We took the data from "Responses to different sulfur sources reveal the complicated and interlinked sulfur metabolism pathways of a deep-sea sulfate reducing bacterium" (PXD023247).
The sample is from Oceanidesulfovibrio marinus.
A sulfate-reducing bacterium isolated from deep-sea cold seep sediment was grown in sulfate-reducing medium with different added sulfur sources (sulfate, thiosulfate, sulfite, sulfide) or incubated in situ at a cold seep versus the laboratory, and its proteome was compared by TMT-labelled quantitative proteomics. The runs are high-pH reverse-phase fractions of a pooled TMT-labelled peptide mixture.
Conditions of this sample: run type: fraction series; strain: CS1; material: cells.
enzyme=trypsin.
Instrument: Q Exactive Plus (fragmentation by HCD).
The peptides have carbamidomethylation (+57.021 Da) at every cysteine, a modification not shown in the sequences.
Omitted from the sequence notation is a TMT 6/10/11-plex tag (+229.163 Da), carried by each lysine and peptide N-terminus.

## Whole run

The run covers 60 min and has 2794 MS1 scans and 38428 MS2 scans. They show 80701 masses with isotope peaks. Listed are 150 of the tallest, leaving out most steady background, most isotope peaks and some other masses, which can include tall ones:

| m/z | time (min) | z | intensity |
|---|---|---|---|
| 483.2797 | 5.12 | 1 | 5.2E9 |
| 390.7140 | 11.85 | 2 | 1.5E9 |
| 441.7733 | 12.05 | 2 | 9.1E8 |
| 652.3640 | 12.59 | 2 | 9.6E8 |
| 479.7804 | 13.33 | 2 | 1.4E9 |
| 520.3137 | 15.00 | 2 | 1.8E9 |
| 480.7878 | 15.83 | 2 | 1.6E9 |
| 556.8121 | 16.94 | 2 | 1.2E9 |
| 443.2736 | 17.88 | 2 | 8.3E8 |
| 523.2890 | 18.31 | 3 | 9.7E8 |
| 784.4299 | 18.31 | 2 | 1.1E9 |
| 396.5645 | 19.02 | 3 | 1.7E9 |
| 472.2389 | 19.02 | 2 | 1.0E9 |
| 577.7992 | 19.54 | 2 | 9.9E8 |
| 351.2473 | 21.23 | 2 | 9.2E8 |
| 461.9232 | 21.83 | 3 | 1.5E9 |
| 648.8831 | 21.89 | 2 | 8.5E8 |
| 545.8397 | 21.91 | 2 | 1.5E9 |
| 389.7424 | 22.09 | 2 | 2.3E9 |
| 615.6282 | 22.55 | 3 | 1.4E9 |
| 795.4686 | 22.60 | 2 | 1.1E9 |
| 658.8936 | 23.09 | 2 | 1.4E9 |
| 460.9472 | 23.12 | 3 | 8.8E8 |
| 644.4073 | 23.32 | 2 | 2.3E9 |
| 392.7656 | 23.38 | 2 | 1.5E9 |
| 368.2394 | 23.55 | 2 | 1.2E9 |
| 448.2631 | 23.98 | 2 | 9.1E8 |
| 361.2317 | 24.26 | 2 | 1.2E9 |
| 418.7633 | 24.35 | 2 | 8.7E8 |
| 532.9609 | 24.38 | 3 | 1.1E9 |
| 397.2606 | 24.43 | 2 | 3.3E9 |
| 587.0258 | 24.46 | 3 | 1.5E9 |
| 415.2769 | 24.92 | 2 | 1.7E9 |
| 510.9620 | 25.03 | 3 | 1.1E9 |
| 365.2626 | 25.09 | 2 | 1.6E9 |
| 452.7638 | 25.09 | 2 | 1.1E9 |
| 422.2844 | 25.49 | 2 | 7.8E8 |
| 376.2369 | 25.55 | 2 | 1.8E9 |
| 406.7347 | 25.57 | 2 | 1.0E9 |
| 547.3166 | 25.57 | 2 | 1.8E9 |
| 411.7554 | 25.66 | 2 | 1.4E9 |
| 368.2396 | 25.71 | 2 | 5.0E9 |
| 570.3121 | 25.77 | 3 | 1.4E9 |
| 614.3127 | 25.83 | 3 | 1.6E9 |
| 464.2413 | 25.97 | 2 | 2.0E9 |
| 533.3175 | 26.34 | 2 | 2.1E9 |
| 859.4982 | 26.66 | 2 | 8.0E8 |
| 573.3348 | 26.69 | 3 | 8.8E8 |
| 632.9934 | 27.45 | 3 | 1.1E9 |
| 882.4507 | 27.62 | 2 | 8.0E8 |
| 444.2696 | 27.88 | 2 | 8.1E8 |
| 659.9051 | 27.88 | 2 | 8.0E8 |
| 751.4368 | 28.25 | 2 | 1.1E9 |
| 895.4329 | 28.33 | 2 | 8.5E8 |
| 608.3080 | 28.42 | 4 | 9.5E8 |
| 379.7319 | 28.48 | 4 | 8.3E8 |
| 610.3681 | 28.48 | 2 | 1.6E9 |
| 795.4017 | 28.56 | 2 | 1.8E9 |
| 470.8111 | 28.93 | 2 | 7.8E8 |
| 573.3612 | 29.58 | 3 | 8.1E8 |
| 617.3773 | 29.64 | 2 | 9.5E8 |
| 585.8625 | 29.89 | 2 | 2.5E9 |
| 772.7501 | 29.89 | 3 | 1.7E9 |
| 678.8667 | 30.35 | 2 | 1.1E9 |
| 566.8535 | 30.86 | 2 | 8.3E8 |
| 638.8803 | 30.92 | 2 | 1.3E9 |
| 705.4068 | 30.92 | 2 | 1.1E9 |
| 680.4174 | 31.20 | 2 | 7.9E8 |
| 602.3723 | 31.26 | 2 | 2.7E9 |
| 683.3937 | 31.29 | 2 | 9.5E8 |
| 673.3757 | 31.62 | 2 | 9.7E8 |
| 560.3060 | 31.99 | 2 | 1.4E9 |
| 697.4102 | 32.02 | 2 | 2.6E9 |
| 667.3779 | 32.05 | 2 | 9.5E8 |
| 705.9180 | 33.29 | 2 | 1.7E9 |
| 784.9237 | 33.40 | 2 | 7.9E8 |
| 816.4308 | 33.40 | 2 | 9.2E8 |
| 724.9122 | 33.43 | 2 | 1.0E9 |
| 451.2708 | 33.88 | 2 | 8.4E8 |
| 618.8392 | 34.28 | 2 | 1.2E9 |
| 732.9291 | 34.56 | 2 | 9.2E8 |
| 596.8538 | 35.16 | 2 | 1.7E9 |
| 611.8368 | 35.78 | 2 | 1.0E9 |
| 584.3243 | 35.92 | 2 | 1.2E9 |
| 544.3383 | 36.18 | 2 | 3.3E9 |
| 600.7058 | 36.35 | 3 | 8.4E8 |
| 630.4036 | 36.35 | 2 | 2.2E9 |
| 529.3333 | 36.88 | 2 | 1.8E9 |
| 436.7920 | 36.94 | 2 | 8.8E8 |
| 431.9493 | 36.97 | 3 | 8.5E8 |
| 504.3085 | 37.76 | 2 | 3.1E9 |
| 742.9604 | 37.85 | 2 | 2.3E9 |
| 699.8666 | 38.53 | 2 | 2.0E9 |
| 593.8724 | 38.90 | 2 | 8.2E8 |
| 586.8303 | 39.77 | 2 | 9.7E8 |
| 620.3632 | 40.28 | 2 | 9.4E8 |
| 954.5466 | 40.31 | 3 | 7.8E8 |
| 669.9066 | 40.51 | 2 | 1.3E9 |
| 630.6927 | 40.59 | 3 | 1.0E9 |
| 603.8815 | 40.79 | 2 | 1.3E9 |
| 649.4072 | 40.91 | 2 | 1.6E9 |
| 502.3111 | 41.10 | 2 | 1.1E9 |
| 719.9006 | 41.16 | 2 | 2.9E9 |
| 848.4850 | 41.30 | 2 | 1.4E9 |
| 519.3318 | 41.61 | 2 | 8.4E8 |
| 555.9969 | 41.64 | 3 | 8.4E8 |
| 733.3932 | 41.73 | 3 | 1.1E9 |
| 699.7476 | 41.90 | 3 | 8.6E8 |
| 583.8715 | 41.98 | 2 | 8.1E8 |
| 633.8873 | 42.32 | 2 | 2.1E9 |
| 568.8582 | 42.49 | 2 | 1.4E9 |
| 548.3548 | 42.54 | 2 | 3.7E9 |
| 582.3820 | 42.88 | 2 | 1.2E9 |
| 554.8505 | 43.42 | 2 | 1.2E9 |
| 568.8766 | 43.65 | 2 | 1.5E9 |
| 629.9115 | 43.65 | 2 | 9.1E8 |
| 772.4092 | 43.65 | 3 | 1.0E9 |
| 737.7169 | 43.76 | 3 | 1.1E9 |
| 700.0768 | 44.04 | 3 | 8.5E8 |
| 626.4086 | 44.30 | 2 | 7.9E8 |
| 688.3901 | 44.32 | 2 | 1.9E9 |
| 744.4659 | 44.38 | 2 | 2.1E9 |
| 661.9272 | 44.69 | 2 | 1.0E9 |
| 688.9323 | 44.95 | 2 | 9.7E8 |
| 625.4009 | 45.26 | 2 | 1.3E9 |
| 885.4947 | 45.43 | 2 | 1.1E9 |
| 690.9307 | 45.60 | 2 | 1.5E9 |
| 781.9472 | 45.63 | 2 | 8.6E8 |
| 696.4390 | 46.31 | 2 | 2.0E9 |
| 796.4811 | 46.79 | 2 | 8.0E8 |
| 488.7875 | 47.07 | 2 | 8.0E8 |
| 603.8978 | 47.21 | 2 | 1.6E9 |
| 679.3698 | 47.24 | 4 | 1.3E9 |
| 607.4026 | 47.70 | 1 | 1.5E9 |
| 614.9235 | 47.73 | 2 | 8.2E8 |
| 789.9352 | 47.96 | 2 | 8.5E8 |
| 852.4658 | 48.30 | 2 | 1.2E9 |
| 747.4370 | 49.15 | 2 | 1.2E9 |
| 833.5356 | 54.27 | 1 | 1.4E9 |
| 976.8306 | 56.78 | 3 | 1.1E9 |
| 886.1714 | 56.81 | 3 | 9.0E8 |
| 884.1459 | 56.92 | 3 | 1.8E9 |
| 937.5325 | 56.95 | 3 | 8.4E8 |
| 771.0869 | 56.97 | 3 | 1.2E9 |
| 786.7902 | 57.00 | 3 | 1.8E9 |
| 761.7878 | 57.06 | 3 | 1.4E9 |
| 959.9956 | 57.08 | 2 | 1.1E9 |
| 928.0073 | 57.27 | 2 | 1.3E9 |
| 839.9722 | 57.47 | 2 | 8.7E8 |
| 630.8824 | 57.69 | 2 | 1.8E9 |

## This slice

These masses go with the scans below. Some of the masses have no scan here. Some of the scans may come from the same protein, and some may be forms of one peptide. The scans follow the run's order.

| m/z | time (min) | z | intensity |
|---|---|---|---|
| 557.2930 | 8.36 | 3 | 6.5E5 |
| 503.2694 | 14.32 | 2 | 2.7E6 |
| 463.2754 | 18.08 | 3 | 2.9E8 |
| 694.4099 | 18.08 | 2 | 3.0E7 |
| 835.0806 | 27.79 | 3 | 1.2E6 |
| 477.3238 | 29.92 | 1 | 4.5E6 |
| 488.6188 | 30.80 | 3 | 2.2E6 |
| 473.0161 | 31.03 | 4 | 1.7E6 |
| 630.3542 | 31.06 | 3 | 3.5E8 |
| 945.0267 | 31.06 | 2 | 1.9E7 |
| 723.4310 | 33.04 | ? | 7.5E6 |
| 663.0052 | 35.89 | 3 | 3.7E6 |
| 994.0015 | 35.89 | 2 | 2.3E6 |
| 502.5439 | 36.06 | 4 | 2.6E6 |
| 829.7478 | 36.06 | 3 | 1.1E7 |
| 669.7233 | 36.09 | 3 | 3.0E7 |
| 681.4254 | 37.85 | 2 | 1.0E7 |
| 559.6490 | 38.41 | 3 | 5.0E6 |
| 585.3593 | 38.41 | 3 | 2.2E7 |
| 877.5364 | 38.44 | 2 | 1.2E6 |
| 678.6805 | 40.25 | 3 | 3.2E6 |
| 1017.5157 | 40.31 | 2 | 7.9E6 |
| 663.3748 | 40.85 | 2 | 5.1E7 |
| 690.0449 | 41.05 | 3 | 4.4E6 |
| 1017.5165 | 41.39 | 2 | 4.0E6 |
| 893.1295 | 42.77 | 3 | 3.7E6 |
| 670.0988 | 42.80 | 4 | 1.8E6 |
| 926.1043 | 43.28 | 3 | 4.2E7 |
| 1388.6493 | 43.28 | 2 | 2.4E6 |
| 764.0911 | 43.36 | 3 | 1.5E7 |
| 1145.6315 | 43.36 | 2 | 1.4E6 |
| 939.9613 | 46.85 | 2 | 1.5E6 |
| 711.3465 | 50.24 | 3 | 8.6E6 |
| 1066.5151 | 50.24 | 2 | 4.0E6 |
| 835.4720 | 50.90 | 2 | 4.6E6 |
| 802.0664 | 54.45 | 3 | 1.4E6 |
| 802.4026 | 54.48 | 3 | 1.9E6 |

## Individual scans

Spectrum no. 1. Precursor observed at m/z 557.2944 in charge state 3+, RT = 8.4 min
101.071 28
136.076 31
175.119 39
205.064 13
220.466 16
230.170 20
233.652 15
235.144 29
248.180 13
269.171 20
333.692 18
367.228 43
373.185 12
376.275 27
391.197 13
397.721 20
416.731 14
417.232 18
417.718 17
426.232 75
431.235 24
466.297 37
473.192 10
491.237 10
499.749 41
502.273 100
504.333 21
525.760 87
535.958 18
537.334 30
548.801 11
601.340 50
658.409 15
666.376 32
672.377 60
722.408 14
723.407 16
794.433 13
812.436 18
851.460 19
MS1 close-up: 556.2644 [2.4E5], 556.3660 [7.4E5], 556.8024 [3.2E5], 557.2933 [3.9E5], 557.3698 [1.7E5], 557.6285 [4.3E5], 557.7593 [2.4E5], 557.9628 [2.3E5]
Putative peptide: HVAEQGM(+15.99)AVAQQR, confident, 99%
Assigned peaks: 101.071 = Imm-Q; 175.119 = y1; 205.064 = internal GM(+15.99); 230.170 = intact tag; 233.652 = b2++; 269.171 = b3++; 333.692 = b4++; 367.228 = b1; 397.721 = b5++; 417.718 = b6-NH3++; 426.232 = b6++; 431.235 = y3; 466.297 = b2; 491.237 = b7-NH3++; 499.749 = b7++; 502.273 = y4; 535.958 = prec-CH4SO+++; 537.334 = b3; 601.340 = y5; 666.376 = b4; 672.377 = y6; 794.433 = b5; 812.436 = y8-CH4SO; 851.460 = b6

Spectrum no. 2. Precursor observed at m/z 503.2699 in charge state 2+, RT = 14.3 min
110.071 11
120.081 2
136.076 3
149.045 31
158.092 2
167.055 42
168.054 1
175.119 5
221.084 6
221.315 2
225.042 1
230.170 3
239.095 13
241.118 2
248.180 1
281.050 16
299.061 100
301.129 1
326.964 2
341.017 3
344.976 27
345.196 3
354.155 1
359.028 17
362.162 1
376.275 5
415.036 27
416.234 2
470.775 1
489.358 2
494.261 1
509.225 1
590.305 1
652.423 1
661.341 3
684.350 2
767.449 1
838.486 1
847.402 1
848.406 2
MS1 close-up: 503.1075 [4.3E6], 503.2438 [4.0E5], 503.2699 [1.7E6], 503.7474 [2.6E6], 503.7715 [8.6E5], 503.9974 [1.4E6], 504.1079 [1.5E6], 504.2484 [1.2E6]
Putative peptide: DAPGGGFR, fairly confident, 90%
Assigned peaks: 120.081 = Imm-F; 158.092 = y1-NH3; 175.119 = y1; 230.170 = intact tag; 345.196 = b1; 416.234 = b2; 494.261 = prec-H2O++; 590.305 = y6; 661.341 = y7; 684.350 = b6

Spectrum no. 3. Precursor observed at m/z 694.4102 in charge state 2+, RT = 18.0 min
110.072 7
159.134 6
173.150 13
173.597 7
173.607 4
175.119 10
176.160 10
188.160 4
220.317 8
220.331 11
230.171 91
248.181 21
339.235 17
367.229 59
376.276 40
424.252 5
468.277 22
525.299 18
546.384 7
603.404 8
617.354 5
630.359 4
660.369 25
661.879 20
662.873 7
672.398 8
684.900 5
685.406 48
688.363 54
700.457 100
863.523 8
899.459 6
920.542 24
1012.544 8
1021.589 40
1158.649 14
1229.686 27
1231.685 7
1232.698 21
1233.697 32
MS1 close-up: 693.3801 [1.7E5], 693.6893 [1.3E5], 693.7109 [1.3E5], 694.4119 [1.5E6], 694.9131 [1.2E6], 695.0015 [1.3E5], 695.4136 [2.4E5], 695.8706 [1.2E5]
Putative peptide: HTGYPGGIK, confident, 99%
Assigned peaks: 110.072 = Imm-H; 230.171 = intact tag; 339.235 = a1; 367.229 = b1; 376.276 = y1; 468.277 = b2; 525.299 = b3; 546.384 = y3; 603.404 = y4; 660.369 = a4; 685.406 = prec-H2O++; 688.363 = b4; 700.457 = y5; 863.523 = y6; 899.459 = b7; 920.542 = y7; 1012.544 = b8; 1021.589 = y8

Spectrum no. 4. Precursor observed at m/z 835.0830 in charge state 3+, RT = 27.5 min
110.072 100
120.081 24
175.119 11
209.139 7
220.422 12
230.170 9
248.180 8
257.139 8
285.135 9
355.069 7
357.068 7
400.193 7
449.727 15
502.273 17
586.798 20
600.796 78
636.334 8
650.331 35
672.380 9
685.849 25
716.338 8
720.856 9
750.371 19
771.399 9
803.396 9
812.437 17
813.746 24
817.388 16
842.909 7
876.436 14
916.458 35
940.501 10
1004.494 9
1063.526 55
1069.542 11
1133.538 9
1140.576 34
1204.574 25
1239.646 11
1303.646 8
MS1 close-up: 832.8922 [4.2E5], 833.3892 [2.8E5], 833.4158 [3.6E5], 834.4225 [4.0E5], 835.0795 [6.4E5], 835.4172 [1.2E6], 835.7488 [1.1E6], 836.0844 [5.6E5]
Against scan 1, this peptide measures about 833.37 Da heavier. Recurring here: scan 1's y1, y4 and y6. Moved by the same mass, divided by the ion's charge: that scan's b2++ to 650.331 (b9++ here), b3++ to 685.849 (b10++ here), b4++ to 750.371 (b11++ here), b6++ to 842.909 (b13++ here).
Putative peptide: ENNETVFHVAEQGM(+15.99)AVAQQR, confident, 99%
Assigned peaks: 110.072 = Imm-H; 120.081 = Imm-F; 175.119 = y1; 230.170 = intact tag; 257.139 = internal FH-CO; 285.135 = internal FH; 502.273 = y4; 600.796 = b8++; 650.331 = b9++; 672.380 = y6; 685.849 = b10++; 716.338 = b4; 720.856 = y13++; 750.371 = b11++; 812.437 = y8-CH4SO; 813.746 = prec-CH4SO+++; 817.388 = b5; 842.909 = b13++; 876.436 = y8; 916.458 = b6; 940.501 = y9-CH4SO; 1004.494 = y9; 1063.526 = b7; 1069.542 = y10-CH4SO; 1133.538 = y10; 1140.576 = y11-CH4SO; 1204.574 = y11; 1239.646 = y12-CH4SO; 1303.646 = y12

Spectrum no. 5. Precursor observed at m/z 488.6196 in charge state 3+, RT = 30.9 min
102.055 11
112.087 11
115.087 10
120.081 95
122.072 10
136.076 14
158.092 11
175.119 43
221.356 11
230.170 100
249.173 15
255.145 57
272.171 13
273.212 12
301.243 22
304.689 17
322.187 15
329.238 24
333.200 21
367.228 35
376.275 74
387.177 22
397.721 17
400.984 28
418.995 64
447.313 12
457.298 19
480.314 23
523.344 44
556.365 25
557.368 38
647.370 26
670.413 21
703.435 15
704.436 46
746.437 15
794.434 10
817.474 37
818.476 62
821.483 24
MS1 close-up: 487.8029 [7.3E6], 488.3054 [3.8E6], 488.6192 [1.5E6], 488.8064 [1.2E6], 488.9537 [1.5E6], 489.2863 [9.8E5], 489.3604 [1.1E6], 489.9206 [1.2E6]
Putative peptide: HLQGEFFK, confident, 99%
Assigned peaks: 102.055 = Imm-E; 120.081 = Imm-F; 230.170 = intact tag; 304.689 = b3++; 333.200 = b4++; 367.228 = b1; 376.275 = y1; 397.721 = b5++; 480.314 = b2; 523.344 = y2; 670.413 = y3; 794.434 = b5

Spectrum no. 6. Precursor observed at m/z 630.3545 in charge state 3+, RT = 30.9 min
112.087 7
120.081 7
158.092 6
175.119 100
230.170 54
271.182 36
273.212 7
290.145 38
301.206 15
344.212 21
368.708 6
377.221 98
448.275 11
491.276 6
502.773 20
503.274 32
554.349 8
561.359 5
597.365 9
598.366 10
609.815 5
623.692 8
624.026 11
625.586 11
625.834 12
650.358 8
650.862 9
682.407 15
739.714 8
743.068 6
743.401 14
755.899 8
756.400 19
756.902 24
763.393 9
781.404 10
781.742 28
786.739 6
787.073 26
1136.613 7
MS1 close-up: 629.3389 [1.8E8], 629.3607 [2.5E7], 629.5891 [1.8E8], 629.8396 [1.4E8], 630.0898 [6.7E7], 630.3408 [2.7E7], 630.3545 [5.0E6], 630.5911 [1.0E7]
Putative peptide: NPLQPEIDPDRPIR, confident, 99%
Assigned peaks: 112.087 = Imm-R-NH3; 158.092 = y1-NH3; 175.119 = y1; 230.170 = intact tag; 271.182 = y4++; 344.212 = b1; 368.708 = y6-NH3++; 377.221 = y6++; 491.276 = y8++; 554.349 = b3; 682.407 = b4; 1136.613 = b8

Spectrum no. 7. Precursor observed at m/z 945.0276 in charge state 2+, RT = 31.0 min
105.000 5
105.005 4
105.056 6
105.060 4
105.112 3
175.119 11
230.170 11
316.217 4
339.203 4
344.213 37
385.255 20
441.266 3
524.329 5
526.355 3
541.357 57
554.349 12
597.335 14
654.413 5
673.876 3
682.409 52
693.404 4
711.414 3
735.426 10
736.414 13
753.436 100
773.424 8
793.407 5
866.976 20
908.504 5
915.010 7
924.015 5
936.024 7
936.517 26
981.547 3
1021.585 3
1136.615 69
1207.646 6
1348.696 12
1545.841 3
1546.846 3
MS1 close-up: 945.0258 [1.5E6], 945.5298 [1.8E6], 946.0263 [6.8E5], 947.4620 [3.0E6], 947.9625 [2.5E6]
The same neutral mass as scan 6, in a different charge state and at about the same time. Recurring here: scan 6's b1, b3, b4, b8 and y1.
Putative peptide: NPLQPEIDPDRPIR, confident, 99%
Assigned peaks: 175.119 = y1; 230.170 = intact tag; 316.217 = a1; 339.203 = internal PLQ; 344.213 = b1; 385.255 = y3; 441.266 = b2; 524.329 = y4-NH3; 526.355 = a3; 541.357 = y4; 554.349 = b3; 654.413 = a4; 682.409 = b4; 735.426 = y6-H2O; 736.414 = y6-NH3; 753.436 = y6; 773.424 = y13++; 908.504 = b6; 936.024 = prec-H2O++; 936.517 = prec-NH3++; 981.547 = y8; 1021.585 = b7; 1136.615 = b8; 1207.646 = y10; 1348.696 = b10; 1545.841 = y13; 1546.846 = y13 iso1

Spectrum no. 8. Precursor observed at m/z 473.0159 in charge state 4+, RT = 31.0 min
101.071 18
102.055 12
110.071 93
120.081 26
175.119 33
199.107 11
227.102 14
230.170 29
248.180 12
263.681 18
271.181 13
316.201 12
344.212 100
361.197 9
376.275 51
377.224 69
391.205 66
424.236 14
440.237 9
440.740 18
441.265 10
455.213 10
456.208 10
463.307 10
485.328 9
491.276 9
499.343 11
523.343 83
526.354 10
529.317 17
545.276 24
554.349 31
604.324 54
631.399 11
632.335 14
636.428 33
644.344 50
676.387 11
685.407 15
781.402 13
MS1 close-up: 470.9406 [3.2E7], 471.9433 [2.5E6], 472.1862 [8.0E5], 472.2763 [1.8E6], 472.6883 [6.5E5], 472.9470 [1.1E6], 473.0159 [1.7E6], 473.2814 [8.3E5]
The same neutral mass as scan 7, at another charge and at about the same time. The peaks in common include scan 7's b1, b2, b3 and y1.
Putative peptide: NPLQPEIDPDRPIR, confident, 99%
Assigned peaks: 101.071 = Imm-Q; 102.055 = Imm-E; 175.119 = y1; 230.170 = intact tag; 271.181 = y4++; 344.212 = b1; 377.224 = y6++; 424.236 = b2-NH3; 441.265 = b2; 455.213 = internal PEID; 491.276 = y8++; 523.343 = y4-H2O; 526.354 = a3; 554.349 = b3; 604.324 = y10++

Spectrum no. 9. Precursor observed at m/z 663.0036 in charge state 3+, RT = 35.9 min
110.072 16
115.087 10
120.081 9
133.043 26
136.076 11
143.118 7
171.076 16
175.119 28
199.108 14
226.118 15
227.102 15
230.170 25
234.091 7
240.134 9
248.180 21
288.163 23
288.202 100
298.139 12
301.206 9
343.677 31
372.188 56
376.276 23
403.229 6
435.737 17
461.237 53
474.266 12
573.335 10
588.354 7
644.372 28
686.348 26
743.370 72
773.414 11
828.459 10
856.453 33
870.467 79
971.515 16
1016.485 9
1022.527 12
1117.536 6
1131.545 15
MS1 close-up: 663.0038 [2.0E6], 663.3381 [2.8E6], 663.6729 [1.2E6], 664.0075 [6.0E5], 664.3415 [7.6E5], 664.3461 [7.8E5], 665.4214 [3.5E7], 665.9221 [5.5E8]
Putative peptide: ACPQGLCTPEAVADLR, confident, 99%
Assigned peaks: 133.043 = Imm-C(cam); 175.119 = y1; 199.108 = internal TP; 226.118 = internal PQ; 227.102 = internal PE; 230.170 = intact tag; 288.202 = y2; 298.139 = internal PEA; 301.206 = b1; 403.229 = y3; 435.737 = y8++; 461.237 = b2; 474.266 = y4; 573.335 = y5; 644.372 = y6; 686.348 = b4; 743.370 = b5; 773.414 = y7; 828.459 = a6; 856.453 = b6; 870.467 = y8; 971.515 = y9; 1016.485 = b7; 1117.536 = b8; 1131.545 = y10

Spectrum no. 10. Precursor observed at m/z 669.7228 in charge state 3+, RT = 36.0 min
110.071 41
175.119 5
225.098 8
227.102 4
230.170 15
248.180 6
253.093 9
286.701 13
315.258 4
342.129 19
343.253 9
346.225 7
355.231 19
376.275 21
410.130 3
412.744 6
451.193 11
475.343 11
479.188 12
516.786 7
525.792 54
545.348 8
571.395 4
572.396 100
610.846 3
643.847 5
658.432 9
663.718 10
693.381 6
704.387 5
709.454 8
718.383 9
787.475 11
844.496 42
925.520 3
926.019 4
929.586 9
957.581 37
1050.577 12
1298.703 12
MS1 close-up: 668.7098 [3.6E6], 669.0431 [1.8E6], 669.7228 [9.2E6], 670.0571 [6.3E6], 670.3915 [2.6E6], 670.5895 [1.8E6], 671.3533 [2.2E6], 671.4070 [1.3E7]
Putative peptide: ITTIEGIPEDHPVK, confident, 99%
Assigned peaks: 110.071 = Imm-H; 225.098 = internal DH-CO; 227.102 = internal PE; 230.170 = intact tag; 253.093 = internal DH; 286.701 = y3++; 315.258 = a1; 342.129 = internal PED; 343.253 = b1; 355.231 = y4++; 376.275 = y1; 412.744 = y5++; 475.343 = y2; 479.188 = internal PEDH; 516.786 = y7-H2O++; 525.792 = y7++; 545.348 = b3; 572.396 = y3; 610.846 = y9++; 658.432 = b4; 663.718 = prec-H2O+++; 709.454 = y4; 718.383 = b11++; 787.475 = b5; 844.496 = b6; 929.586 = a7; 957.581 = b7; 1050.577 = y7; 1298.703 = b10

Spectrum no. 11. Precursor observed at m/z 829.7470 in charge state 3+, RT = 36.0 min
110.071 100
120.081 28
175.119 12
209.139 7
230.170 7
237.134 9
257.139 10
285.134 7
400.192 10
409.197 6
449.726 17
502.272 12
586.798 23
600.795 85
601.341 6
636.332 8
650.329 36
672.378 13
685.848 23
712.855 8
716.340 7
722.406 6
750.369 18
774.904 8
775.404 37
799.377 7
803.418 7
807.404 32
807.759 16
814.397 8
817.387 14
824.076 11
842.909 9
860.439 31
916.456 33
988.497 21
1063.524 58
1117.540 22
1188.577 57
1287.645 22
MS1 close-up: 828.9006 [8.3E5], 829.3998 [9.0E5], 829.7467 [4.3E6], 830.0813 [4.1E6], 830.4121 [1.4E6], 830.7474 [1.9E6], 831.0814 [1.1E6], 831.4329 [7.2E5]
Against scan 4, the neutral mass is about 16.01 Da lighter. The peaks in common include scan 4's b8++, b9++, b10++, b11++, b13++, y1, y4 and y6. Moved by the same mass: scan 4's y8 to 860.439, y9 to 988.497, y10 to 1117.540, y11 to 1188.577, y12 to 1287.645.
Putative peptide: ENNETVFHVAEQGMAVAQQR, confident, 99%
Assigned peaks: 110.071 = Imm-H; 120.081 = Imm-F; 175.119 = y1; 209.139 = internal HV-CO; 230.170 = intact tag; 237.134 = internal HV; 257.139 = internal FH-CO; 285.134 = internal FH; 502.272 = y4; 600.795 = b8++; 601.341 = y5; 650.329 = b9++; 672.378 = y6; 685.848 = b10++; 712.855 = y13++; 716.340 = b4; 750.369 = b11++; 799.377 = b5-H2O; 803.418 = y7; 814.397 = b12++; 817.387 = b5; 824.076 = prec-NH3+++; 842.909 = b13++; 860.439 = y8; 916.456 = b6; 988.497 = y9; 1063.524 = b7; 1117.540 = y10; 1188.577 = y11; 1287.645 = y12

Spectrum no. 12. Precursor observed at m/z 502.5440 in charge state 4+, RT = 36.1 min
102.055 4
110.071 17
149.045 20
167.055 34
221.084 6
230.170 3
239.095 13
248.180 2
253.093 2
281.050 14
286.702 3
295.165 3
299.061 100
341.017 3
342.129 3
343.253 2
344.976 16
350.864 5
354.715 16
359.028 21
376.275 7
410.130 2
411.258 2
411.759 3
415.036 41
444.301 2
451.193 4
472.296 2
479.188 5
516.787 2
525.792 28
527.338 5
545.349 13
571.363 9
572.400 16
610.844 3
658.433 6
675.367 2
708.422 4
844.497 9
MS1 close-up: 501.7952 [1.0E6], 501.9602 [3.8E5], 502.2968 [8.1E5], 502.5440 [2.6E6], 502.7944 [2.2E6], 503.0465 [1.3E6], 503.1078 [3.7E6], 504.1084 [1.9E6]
Same neutral mass as scan 10, in a different charge state and at about the same time. Shared peaks include scan 10's b3, b4, b6, y1, y3, y3++, y7++ and y9++.
Putative peptide: ITTIEGIPEDHPVK, confident, 99%
Assigned peaks: 102.055 = Imm-E; 110.071 = Imm-H; 230.170 = intact tag; 286.702 = y3++; 342.129 = internal PED; 343.253 = b1; 350.864 = y7+++; 376.275 = y1; 444.301 = b2; 479.188 = internal PEDH; 516.787 = y7-H2O++; 525.792 = y7++; 527.338 = b3-H2O; 545.349 = b3; 572.400 = y3; 610.844 = y9++; 658.433 = b4; 675.367 = y10++; 844.497 = b6

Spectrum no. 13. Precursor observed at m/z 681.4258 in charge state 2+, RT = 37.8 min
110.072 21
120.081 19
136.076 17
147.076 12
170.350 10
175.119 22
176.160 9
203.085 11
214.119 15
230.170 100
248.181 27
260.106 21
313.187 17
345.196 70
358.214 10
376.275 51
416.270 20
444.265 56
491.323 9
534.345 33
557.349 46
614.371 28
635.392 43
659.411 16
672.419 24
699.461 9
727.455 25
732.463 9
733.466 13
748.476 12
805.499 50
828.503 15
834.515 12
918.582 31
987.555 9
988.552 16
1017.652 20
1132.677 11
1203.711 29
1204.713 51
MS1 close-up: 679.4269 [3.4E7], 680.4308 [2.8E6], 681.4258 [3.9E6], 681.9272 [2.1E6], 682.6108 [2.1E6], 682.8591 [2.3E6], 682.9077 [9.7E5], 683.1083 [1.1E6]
Putative peptide: DVLGLTGTK, confident, 99%
Assigned peaks: 230.170 = intact tag; 345.196 = b1; 376.275 = y1; 416.270 = a2; 444.265 = b2; 534.345 = y3; 557.349 = b3; 614.371 = b4; 635.392 = y4; 672.419 = prec-H2O++; 699.461 = a5; 727.455 = b5; 748.476 = y5; 805.499 = y6; 828.503 = b6; 918.582 = y7; 1017.652 = y8

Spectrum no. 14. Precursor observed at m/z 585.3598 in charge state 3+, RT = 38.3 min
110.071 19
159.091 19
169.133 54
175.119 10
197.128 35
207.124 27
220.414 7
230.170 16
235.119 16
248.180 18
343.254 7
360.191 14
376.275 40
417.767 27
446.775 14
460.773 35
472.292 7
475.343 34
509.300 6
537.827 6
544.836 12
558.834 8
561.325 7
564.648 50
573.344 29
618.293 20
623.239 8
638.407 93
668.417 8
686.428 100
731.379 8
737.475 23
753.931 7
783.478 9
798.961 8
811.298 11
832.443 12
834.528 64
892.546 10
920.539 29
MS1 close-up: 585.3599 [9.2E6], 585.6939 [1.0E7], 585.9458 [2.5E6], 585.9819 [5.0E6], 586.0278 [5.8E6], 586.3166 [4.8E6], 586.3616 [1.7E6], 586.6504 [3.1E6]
Putative peptide: LETLPHPVYVK, confident, 99%
Assigned peaks: 110.071 = Imm-H; 169.133 = internal PV-CO; 197.128 = internal PV; 207.124 = internal PH-CO; 230.170 = intact tag; 235.119 = internal PH; 343.254 = b1; 360.191 = internal PVY; 376.275 = y1; 417.767 = y5++; 460.773 = b6++; 472.292 = b2; 475.343 = y2; 509.300 = b7++; 558.834 = b8++; 573.344 = b3; 638.407 = y3; 668.417 = b4-H2O; 686.428 = b4; 737.475 = y4; 783.478 = b5; 834.528 = y5; 892.546 = a6; 920.539 = b6

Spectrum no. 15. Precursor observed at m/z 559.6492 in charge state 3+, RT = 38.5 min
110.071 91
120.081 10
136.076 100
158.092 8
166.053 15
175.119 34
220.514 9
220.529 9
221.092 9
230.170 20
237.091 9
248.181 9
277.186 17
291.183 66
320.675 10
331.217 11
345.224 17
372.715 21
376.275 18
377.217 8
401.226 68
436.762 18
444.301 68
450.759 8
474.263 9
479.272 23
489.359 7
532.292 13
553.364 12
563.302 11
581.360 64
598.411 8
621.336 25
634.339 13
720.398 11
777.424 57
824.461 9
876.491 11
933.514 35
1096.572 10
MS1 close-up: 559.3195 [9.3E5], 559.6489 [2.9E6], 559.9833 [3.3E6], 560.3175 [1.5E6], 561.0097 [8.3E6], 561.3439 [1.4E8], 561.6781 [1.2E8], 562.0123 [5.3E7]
Putative peptide: TLHYGVGVFEGIR, confident, 99%
Assigned peaks: 110.071 = Imm-H; 120.081 = Imm-F; 136.076 = Imm-Y; 158.092 = y1-NH3; 175.119 = y1; 221.092 = internal YG; 230.170 = intact tag; 291.183 = b3++; 331.217 = b1; 345.224 = y3; 372.715 = b4++; 401.226 = b5++; 444.301 = b2; 450.759 = b6++; 474.263 = y4; 479.272 = b7++; 553.364 = a3; 581.360 = b3; 621.336 = y5; 720.398 = y6; 777.424 = y7; 876.491 = y8; 933.514 = y9; 1096.572 = y10

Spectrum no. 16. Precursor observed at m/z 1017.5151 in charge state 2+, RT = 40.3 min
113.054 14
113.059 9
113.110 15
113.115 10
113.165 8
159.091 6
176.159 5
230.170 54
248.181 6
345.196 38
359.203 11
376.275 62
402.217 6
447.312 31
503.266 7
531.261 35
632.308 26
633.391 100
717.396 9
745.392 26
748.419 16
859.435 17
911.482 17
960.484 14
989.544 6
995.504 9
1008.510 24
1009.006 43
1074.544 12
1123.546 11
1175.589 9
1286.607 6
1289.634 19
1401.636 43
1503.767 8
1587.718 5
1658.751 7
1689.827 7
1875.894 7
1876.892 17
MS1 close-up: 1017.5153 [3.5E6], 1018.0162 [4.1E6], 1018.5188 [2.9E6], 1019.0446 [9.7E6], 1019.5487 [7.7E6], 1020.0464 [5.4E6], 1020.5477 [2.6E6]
Putative peptide: DGETINTYYDWAK, confident, 99%
Assigned peaks: 159.091 = Imm-W; 230.170 = intact tag; 345.196 = b1; 376.275 = y1; 402.217 = b2; 447.312 = y2; 503.266 = a3; 531.261 = b3; 632.308 = b4; 633.391 = y3; 717.396 = a5; 745.392 = b5; 748.419 = y4; 859.435 = b6; 911.482 = y5; 960.484 = b7; 1008.510 = prec-H2O++; 1009.006 = prec-NH3++; 1074.544 = y6; 1123.546 = b8; 1175.589 = y7; 1286.607 = b9; 1289.634 = y8; 1401.636 = b10; 1503.767 = y10; 1587.718 = b11; 1658.751 = b12; 1689.827 = y12

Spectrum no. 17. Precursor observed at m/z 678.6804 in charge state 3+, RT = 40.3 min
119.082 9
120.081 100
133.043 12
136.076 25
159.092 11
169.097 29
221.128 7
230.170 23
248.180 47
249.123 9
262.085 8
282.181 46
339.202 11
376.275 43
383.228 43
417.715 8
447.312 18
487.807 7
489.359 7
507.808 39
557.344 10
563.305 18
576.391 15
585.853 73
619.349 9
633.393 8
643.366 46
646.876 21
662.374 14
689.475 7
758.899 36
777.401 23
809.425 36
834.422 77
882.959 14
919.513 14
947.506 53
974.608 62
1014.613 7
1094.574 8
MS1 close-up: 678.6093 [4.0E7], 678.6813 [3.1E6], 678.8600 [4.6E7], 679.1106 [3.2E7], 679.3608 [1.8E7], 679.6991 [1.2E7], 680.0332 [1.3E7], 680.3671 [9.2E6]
Same neutral mass as scan 16, in a different charge state and at about the same time. Shared peaks include scan 16's y1, y2 and y3.
Putative peptide: DGETINTYYDWAK, fairly confident, 90%
Assigned peaks: 136.076 = Imm-Y; 159.092 = Imm-W; 230.170 = intact tag; 376.275 = y1; 447.312 = y2; 633.393 = y3

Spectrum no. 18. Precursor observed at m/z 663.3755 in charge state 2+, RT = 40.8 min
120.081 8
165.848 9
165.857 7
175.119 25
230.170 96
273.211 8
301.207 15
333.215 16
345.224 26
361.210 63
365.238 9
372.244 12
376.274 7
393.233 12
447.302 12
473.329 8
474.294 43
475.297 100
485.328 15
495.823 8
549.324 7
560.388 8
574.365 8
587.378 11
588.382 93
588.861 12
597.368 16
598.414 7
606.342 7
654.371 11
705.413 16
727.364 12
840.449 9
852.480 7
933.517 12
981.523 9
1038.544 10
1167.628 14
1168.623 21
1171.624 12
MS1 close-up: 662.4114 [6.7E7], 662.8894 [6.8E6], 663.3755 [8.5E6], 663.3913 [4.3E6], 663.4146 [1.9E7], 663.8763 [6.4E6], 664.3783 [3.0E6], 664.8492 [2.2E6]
Relative to scan 15, the neutral mass is about 351.19 Da lighter. The peaks in common include that scan's y1, y3 and y9.
Putative peptide: YGVGVFEGIR, confident, 99%
Assigned peaks: 120.081 = Imm-F; 175.119 = y1; 230.170 = intact tag; 345.224 = y3; 365.238 = a1; 393.233 = b1; 549.324 = b3; 606.342 = b4; 654.371 = prec-H2O++; 705.413 = b5; 852.480 = b6; 933.517 = y9; 981.523 = b7; 1038.544 = b8

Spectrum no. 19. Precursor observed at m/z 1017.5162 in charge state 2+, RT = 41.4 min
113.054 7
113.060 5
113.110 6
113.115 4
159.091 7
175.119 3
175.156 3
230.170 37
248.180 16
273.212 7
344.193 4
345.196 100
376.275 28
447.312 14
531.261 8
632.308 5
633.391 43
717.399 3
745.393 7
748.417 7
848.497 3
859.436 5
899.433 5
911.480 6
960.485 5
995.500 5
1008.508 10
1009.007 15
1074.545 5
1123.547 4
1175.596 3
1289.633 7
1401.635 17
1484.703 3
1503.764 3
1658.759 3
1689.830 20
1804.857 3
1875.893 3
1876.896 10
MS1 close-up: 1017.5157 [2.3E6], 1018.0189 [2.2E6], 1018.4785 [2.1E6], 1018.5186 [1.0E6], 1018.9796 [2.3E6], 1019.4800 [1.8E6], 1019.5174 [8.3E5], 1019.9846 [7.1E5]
Same neutral mass as scan 17, in a different charge state. Recurring here: scan 17's y1, y2 and y3.
Putative peptide: DGETINTYYDWAK, confident, 99%
Assigned peaks: 159.091 = Imm-W; 230.170 = intact tag; 345.196 = b1; 376.275 = y1; 447.312 = y2; 531.261 = b3; 632.308 = b4; 633.391 = y3; 717.399 = a5; 745.393 = b5; 748.417 = y4; 859.436 = b6; 911.480 = y5; 960.485 = b7; 1008.508 = prec-H2O++; 1009.007 = prec-NH3++; 1074.545 = y6; 1123.547 = b8; 1175.596 = y7; 1289.633 = y8; 1401.635 = b10; 1503.764 = y10; 1658.759 = b12; 1689.830 = y12

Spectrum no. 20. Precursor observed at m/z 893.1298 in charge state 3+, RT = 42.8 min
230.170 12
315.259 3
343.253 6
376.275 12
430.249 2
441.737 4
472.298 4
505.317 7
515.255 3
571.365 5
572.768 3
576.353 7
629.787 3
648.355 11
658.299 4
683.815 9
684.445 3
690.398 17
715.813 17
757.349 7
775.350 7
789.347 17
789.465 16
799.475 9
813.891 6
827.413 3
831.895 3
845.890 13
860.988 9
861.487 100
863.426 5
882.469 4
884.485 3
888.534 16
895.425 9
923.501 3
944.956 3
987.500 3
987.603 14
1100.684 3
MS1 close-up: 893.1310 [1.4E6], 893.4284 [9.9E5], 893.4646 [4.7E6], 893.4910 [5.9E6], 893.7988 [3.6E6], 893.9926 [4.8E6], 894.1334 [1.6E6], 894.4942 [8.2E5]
Putative peptide: AEFAPHM(+15.99)DNGDFIVVVNAEK, confident, 99%
Assigned peaks: 230.170 = intact tag; 376.275 = y1; 430.249 = b2; 441.737 = b6++; 505.317 = y2; 515.255 = b7++; 572.768 = b8++; 576.353 = y3; 629.787 = b9++; 648.355 = b4; 658.299 = b10++; 690.398 = y4; 715.813 = b11++; 789.347 = b12++; 789.465 = y5; 845.890 = b13++; 882.469 = b6; 888.534 = y6; 895.425 = b14++; 944.956 = b15++; 987.603 = y7; 1100.684 = y8
Probably co-isolated: IEVIDYETM(+15.99)AK, 2+, precursor 893.49. Ions: 472.298 = b2; 571.365 = b3; 684.445 = b4; 799.475 = b5; 987.500 = y6

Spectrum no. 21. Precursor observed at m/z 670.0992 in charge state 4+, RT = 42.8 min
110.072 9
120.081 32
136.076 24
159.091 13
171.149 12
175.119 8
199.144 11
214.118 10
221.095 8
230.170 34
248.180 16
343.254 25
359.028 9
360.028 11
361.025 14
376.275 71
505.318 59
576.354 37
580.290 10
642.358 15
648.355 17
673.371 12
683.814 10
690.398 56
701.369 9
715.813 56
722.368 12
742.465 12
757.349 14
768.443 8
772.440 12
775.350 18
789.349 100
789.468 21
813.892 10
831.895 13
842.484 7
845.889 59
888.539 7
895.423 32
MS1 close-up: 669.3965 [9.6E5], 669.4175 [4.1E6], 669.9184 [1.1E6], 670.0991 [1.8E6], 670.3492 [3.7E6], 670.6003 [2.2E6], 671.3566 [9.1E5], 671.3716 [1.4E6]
Same neutral mass as scan 20, at another charge and at about the same time. Recurring here: that scan's b13++, b14++, y1, y2, y3, y4, y5 and y6.
Putative peptide: AEFAPHM(+15.99)DNGDFIVVVNAEK, confident, 99%
Assigned peaks: 110.072 = Imm-H; 120.081 = Imm-F; 171.149 = internal VV-CO; 199.144 = internal VV; 214.118 = internal VN; 230.170 = intact tag; 376.275 = y1; 505.318 = y2; 576.354 = y3; 648.355 = b4; 673.371 = y4-NH3; 690.398 = y4; 715.813 = b11++; 772.440 = y5-NH3; 789.349 = b12++; 789.468 = y5; 845.889 = b13++; 888.539 = y6; 895.423 = b14++

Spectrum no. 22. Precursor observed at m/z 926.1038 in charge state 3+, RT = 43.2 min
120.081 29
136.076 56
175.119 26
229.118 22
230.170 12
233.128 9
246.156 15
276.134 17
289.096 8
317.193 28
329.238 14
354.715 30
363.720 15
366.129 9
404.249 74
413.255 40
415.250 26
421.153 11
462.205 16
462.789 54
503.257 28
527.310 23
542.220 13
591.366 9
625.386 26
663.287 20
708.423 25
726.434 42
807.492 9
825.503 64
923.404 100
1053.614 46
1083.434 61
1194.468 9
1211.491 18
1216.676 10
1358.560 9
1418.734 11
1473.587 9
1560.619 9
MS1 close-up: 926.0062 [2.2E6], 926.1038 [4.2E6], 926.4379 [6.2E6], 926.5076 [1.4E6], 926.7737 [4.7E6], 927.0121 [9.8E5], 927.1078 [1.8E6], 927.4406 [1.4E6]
Putative peptide: NAPITVVEYSDFQCPYCGEAAR, confident, 99%
Assigned peaks: 120.081 = Imm-F; 136.076 = Imm-Y; 175.119 = y1; 229.118 = internal VE; 230.170 = intact tag; 246.156 = y2; 276.134 = internal FQ; 289.096 = internal QC; 317.193 = y3; 366.129 = internal YSD; 415.250 = b2; 421.153 = internal CPY; 462.205 = y8++; 503.257 = y5; 542.220 = y9++; 625.386 = b4; 663.287 = y6; 708.423 = b5-H2O; 726.434 = b5; 807.492 = b6-H2O; 825.503 = b6; 923.404 = y8; 1053.614 = b8; 1083.434 = y9; 1194.468 = y10-NH3; 1211.491 = y10; 1216.676 = b9; 1358.560 = y11; 1418.734 = b11; 1473.587 = y12; 1560.619 = y13

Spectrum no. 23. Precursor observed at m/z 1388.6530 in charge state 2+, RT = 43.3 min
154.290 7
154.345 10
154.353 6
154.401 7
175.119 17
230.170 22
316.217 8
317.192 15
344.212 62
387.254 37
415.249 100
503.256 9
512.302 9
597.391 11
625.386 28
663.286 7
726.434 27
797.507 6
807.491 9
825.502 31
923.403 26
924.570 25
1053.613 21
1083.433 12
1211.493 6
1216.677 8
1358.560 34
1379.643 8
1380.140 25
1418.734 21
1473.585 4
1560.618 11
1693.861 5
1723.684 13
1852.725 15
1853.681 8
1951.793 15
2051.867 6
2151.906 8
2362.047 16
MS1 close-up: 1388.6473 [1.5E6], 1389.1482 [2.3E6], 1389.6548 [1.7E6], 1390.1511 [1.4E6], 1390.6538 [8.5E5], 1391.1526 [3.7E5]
Same neutral mass as scan 22, at another charge and at about the same time. Shared peaks include scan 22's y5, y6, y8, y9, y10, y11, y12 and y13.
Putative peptide: NAPITVVEYSDFQCPYCGEAAR, confident, 99%
Assigned peaks: 175.119 = y1; 230.170 = intact tag; 316.217 = a1; 317.192 = y3; 344.212 = b1; 387.254 = a2; 415.249 = b2; 503.256 = y5; 512.302 = b3; 597.391 = a4; 625.386 = b4; 663.286 = y6; 726.434 = b5; 797.507 = a6; 807.491 = b6-H2O; 825.502 = b6; 923.403 = y8; 924.570 = b7; 1053.613 = b8; 1083.433 = y9; 1211.493 = y10; 1216.677 = b9; 1358.560 = y11; 1379.643 = prec-H2O++; 1380.140 = prec-NH3++; 1418.734 = b11; 1473.585 = y12; 1560.618 = y13; 1693.861 = b13; 1723.684 = y14; 1852.725 = y15; 1951.793 = y16; 2151.906 = y18; 2362.047 = y20

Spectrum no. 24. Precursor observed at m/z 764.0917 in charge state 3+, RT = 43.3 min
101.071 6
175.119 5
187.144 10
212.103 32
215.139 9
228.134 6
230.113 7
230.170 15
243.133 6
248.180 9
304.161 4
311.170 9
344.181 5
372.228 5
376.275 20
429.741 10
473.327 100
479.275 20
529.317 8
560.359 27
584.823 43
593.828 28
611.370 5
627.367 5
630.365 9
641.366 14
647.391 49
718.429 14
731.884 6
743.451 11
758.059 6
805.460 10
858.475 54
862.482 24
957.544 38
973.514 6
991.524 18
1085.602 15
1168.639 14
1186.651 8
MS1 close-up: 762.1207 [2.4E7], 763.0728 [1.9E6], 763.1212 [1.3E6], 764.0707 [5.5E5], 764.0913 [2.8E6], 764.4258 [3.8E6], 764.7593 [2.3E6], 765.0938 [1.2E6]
Putative peptide: LADTLDVQTIEGSASSPK, confident, 99%
Assigned peaks: 101.071 = Imm-Q; 187.144 = internal TL-CO; 212.103 = internal QT-H2O; 215.139 = internal TL; 228.134 = internal VQ; 230.113 = internal QT; 230.170 = intact tag; 243.133 = internal IE; 344.181 = internal TIE; 376.275 = y1; 473.327 = y2; 529.317 = b3; 560.359 = y3; 630.365 = b4; 647.391 = y4; 718.429 = y5; 743.451 = b5; 805.460 = y6; 858.475 = b6; 862.482 = y7; 957.544 = b7; 973.514 = y8-H2O; 991.524 = y8; 1085.602 = b8; 1168.639 = b9-H2O; 1186.651 = b9

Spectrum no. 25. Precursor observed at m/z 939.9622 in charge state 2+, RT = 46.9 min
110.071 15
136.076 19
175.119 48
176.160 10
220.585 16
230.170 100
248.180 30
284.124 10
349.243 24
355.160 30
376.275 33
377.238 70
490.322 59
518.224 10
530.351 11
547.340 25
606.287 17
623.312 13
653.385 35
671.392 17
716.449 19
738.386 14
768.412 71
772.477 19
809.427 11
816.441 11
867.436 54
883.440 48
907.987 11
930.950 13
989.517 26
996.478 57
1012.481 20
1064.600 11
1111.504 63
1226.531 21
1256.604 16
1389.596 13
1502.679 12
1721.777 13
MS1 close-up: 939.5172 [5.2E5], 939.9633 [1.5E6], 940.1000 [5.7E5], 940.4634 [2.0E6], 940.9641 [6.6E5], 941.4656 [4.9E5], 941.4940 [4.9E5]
Putative peptide: FLYN(+0.98)DEPFPTSYR, confident, 99%
Assigned peaks: 136.076 = Imm-Y; 175.119 = y1; 230.170 = intact tag; 349.243 = a1; 377.238 = b1; 490.322 = b2; 606.287 = y5-NH3; 623.312 = y5; 653.385 = b3; 768.412 = b4; 867.436 = y7; 883.440 = b5; 930.950 = prec-H2O++; 996.478 = y8; 1012.481 = b6; 1111.504 = y9; 1226.531 = y10; 1256.604 = b8; 1389.596 = y11; 1502.679 = y12

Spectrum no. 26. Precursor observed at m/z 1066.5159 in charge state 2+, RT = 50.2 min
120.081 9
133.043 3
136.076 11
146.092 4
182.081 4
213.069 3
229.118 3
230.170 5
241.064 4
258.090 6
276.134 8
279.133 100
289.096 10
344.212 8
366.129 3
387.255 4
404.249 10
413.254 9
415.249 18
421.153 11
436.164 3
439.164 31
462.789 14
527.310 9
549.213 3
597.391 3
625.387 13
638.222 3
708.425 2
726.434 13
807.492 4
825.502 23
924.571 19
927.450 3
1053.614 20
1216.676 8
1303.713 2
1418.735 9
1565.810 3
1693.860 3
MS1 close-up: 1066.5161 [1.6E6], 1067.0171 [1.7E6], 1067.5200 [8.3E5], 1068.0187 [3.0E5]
Relative to scan 22, the neutral mass is about 644.27 Da lighter. Shared peaks include scan 22's b2, b4, b5, b6, b8, b9 and b11. Moved by the same mass: that scan's y8 to 279.133 (y2 here), y9 to 439.164 (y3 here).
Putative peptide: NAPITVVEYSDFQCPY, confident, 99%
Assigned peaks: 120.081 = Imm-F; 133.043 = Imm-C(cam); 136.076 = Imm-Y; 182.081 = y1; 229.118 = internal VE; 230.170 = intact tag; 258.090 = internal CP; 276.134 = internal FQ; 279.133 = y2; 289.096 = internal QC; 344.212 = b1; 366.129 = internal YSD; 387.255 = a2; 415.249 = b2; 421.153 = y3-H2O; 436.164 = internal FQC; 439.164 = y3; 549.213 = y4-H2O; 597.391 = a4; 625.387 = b4; 708.425 = b5-H2O; 726.434 = b5; 807.492 = b6-H2O; 825.502 = b6; 924.571 = b7; 1053.614 = b8; 1216.676 = b9; 1303.713 = b10; 1418.735 = b11; 1565.810 = b12; 1693.860 = b13

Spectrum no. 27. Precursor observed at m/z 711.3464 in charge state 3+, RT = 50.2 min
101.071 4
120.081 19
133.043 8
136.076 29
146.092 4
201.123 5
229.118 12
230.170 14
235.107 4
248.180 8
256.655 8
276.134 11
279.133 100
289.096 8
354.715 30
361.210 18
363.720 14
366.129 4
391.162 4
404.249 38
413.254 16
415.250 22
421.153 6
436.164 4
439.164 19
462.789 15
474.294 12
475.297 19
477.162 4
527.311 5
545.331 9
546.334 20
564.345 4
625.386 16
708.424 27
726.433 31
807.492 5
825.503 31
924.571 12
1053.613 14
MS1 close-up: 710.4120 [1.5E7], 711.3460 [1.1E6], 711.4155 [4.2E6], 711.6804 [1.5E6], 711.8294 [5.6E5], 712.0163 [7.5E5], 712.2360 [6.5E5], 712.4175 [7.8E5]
Same neutral mass as scan 26, at another charge and at about the same time. Shared peaks include scan 26's b2, b4, b5, b6, b7, b8, y2 and y3.
Putative peptide: NAPITVVEYSDFQCPY, confident, 99%
Assigned peaks: 101.071 = Imm-Q; 120.081 = Imm-F; 133.043 = Imm-C(cam); 136.076 = Imm-Y; 201.123 = internal TV; 229.118 = internal VE; 230.170 = intact tag; 276.134 = internal FQ; 279.133 = y2; 289.096 = internal QC; 366.129 = internal YSD; 391.162 = internal DFQ; 415.250 = b2; 421.153 = y3-H2O; 436.164 = internal FQC; 439.164 = y3; 625.386 = b4; 708.424 = b5-H2O; 726.433 = b5; 807.492 = b6-H2O; 825.503 = b6; 924.571 = b7; 1053.613 = b8

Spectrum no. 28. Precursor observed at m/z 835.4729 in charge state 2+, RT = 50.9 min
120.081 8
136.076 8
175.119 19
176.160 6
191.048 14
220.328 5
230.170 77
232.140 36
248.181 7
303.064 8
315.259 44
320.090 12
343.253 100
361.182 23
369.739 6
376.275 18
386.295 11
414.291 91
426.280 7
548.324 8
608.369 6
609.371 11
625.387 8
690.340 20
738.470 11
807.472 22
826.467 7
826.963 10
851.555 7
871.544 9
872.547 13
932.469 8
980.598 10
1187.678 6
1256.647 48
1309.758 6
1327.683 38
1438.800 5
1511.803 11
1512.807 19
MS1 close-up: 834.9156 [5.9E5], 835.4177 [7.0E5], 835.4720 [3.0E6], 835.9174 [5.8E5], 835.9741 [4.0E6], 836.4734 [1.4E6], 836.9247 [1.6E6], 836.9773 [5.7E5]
Putative peptide: IAPNILESIEEGR, confident, 99%
Assigned peaks: 175.119 = y1; 230.170 = intact tag; 232.140 = y2; 315.259 = a1; 343.253 = b1; 361.182 = y3; 386.295 = a2; 414.291 = b2; 625.387 = b4; 690.340 = y6; 738.470 = b5; 826.467 = prec-H2O++; 826.963 = prec-NH3++; 851.555 = b6; 932.469 = y8; 980.598 = b7; 1256.647 = y11; 1309.758 = b10; 1327.683 = y12; 1438.800 = b11

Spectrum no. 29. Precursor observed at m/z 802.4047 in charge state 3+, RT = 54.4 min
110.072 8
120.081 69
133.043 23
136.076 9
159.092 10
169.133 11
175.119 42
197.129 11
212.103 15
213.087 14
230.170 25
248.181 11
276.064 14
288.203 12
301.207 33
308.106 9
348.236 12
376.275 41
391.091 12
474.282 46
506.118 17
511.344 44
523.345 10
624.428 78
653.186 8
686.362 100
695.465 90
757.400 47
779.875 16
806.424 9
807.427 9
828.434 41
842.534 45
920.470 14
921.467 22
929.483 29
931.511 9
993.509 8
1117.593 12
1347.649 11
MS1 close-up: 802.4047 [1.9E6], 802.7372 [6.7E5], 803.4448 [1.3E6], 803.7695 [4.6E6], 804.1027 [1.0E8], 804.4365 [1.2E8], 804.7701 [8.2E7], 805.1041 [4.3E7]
Putative peptide: APLIAFCDDDQTAAPDWLR via the M+1 peak, fairly confident, 90%
Assigned peaks: 120.081 = Imm-F; 133.043 = Imm-C(cam); 159.092 = Imm-W; 175.119 = y1; 213.087 = internal PD; 230.170 = intact tag; 276.064 = internal CD; 288.203 = y2; 301.207 = b1; 308.106 = internal FC; 391.091 = internal CDD; 474.282 = y3; 506.118 = internal CDDD; 511.344 = b3; 624.428 = b4; 686.362 = y5; 695.465 = b5; 757.400 = y6; 828.434 = y7; 842.534 = b6; 929.483 = y8; 1117.593 = b8; 1347.649 = b10

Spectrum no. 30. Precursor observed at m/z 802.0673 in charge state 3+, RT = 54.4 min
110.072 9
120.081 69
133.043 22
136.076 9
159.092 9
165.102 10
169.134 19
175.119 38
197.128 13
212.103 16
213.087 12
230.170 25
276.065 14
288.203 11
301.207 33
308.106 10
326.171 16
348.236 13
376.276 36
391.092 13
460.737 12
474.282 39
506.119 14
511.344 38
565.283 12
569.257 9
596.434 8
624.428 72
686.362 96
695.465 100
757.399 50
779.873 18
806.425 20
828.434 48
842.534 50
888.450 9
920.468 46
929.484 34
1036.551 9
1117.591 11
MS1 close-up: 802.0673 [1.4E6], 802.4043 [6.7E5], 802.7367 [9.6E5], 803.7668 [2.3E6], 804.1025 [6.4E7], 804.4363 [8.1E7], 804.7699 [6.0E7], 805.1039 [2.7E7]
Putative peptide: APLIAFCDDDQTAAPDWLR, confident, 99%
Assigned peaks: 120.081 = Imm-F; 133.043 = Imm-C(cam); 159.092 = Imm-W; 175.119 = y1; 213.087 = internal PD; 230.170 = intact tag; 276.065 = internal CD; 288.203 = y2; 301.207 = b1; 308.106 = internal FC; 391.092 = internal CDD; 474.282 = y3; 506.119 = internal CDDD; 511.344 = b3; 596.434 = a4; 624.428 = b4; 686.362 = y5; 695.465 = b5; 757.399 = y6; 828.434 = y7; 842.534 = b6; 929.484 = y8; 1117.591 = b8

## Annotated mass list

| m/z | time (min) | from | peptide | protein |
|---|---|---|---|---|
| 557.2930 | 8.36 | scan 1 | HVAEQGM(+15.99)AVAQQR | Disulfide bond formation protein DsbA (A0ABX6NGT6) |
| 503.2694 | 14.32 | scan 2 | DAPGGGFR | Glycosyltransferase family 2 protein (A0ABX6NAU4) |
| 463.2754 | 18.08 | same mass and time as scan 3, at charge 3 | HTGYPGGIK | rplM |
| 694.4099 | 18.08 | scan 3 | HTGYPGGIK | rplM |
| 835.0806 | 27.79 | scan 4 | ENNETVFHVAEQGM(+15.99)AVAQQR | Disulfide bond formation protein DsbA (A0ABX6NGT6) |
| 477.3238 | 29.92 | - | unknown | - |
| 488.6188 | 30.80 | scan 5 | HLQGEFFK | ilvE |
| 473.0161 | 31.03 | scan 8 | NPLQPEIDPDRPIR | Disulfide bond formation protein DsbA (A0ABX6NGT6) |
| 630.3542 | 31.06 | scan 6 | NPLQPEIDPDRPIR | Disulfide bond formation protein DsbA (A0ABX6NGT6) |
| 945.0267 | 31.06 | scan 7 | NPLQPEIDPDRPIR | Disulfide bond formation protein DsbA (A0ABX6NGT6) |
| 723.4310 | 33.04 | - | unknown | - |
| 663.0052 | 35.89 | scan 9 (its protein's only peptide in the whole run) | ACPQGLCTPEAVADLR | 4Fe-4S dicluster domain-containing protein (A0ABX6NF03) (rests on one peptide) |
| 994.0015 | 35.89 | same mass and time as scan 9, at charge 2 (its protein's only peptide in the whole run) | ACPQGLCTPEAVADLR | 4Fe-4S dicluster domain-containing protein (A0ABX6NF03) (rests on one peptide) |
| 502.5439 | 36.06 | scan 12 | ITTIEGIPEDHPVK | (2Fe-2S)-binding protein (A0ABX6NGT5) |
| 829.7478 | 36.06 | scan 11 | ENNETVFHVAEQGMAVAQQR | Disulfide bond formation protein DsbA (A0ABX6NGT6) |
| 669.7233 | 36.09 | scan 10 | ITTIEGIPEDHPVK | (2Fe-2S)-binding protein (A0ABX6NGT5) |
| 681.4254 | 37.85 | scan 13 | DVLGLTGTK | (2Fe-2S)-binding protein (A0ABX6NGT5) |
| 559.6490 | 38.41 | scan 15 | TLHYGVGVFEGIR | ilvE |
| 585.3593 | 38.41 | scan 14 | LETLPHPVYVK | DUF4115 domain-containing protein (A0ABX6NC64) |
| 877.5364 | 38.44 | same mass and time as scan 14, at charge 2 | LETLPHPVYVK | DUF4115 domain-containing protein (A0ABX6NC64) |
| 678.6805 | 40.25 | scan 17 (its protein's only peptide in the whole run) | DGETINTYYDWAK | Uncharacterized protein (A0ABX6NMZ1) (rests on one peptide) |
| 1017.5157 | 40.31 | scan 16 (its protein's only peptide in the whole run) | DGETINTYYDWAK | Uncharacterized protein (A0ABX6NMZ1) (rests on one peptide) |
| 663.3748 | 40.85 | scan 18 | YGVGVFEGIR | ilvE |
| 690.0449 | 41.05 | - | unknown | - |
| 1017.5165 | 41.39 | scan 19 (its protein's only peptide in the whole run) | DGETINTYYDWAK | Uncharacterized protein (A0ABX6NMZ1) (rests on one peptide) |
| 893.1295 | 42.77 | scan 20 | AEFAPHM(+15.99)DNGDFIVVVNAEK | rplM |
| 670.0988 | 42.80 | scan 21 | AEFAPHM(+15.99)DNGDFIVVVNAEK | rplM |
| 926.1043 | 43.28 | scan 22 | NAPITVVEYSDFQCPYCGEAAR | Disulfide bond formation protein DsbA (A0ABX6NGT6) |
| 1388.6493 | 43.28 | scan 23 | NAPITVVEYSDFQCPYCGEAAR | Disulfide bond formation protein DsbA (A0ABX6NGT6) |
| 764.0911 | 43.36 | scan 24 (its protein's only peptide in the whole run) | LADTLDVQTIEGSASSPK | trkA (rests on one peptide) |
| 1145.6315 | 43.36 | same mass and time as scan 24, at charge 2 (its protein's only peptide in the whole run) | LADTLDVQTIEGSASSPK | trkA (rests on one peptide) |
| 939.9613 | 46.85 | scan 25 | FLYN(+0.98)DEPFPTSYR | DUF4115 domain-containing protein (A0ABX6NC64) |
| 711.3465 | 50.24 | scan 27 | NAPITVVEYSDFQCPY | Disulfide bond formation protein DsbA (A0ABX6NGT6) |
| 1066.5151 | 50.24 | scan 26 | NAPITVVEYSDFQCPY | Disulfide bond formation protein DsbA (A0ABX6NGT6) |
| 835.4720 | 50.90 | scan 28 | IAPNILESIEEGR | DUF4115 domain-containing protein (A0ABX6NC64) |
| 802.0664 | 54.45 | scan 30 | APLIAFCDDDQTAAPDWLR | Glycosyltransferase family 2 protein (A0ABX6NAU4) |
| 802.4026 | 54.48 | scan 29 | APLIAFCDDDQTAAPDWLR via the M+1 peak | Glycosyltransferase family 2 protein (A0ABX6NAU4) |

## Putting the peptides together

- Scans 1, 4, 6, 7, 8, 11, 22, 23, 26 and 27: 5 peptides of Disulfide bond formation protein DsbA (E8L03_08500, A0ABX6NGT6). These scans cover residues 53-72, 84-97 and 101-122 of its 287 residues.
- Scans 2, 29 and 30: 2 peptides of Glycosyltransferase family 2 protein (E8L03_01660, A0ABX6NAU4). These scans cover residues 106-124 and 258-265 of its 349 residues.
- Scans 3, 20 and 21: 2 peptides of Large ribosomal subunit protein uL13 (rplM, A0A6P1ZMX9). These scans cover residues 42-61 and 77-85 of its 142 residues.
- Scans 5, 15 and 18: 3 peptides of Branched-chain-amino-acid aminotransferase (ilvE, A0A6P1ZGY0). These scans cover residues 28-40 and 281-288 of its 306 residues.
- Scans 10, 12 and 13: 2 peptides of (2Fe-2S)-binding protein (E8L03_08225, A0ABX6NGT5). These scans cover residues 27-35 and 70-83 of its 150 residues.
- Scans 14, 25 and 28: 3 peptides of DUF4115 domain-containing protein (E8L03_04280, A0ABX6NC64). These scans cover residues 30-53 and 339-351 of its 365 residues.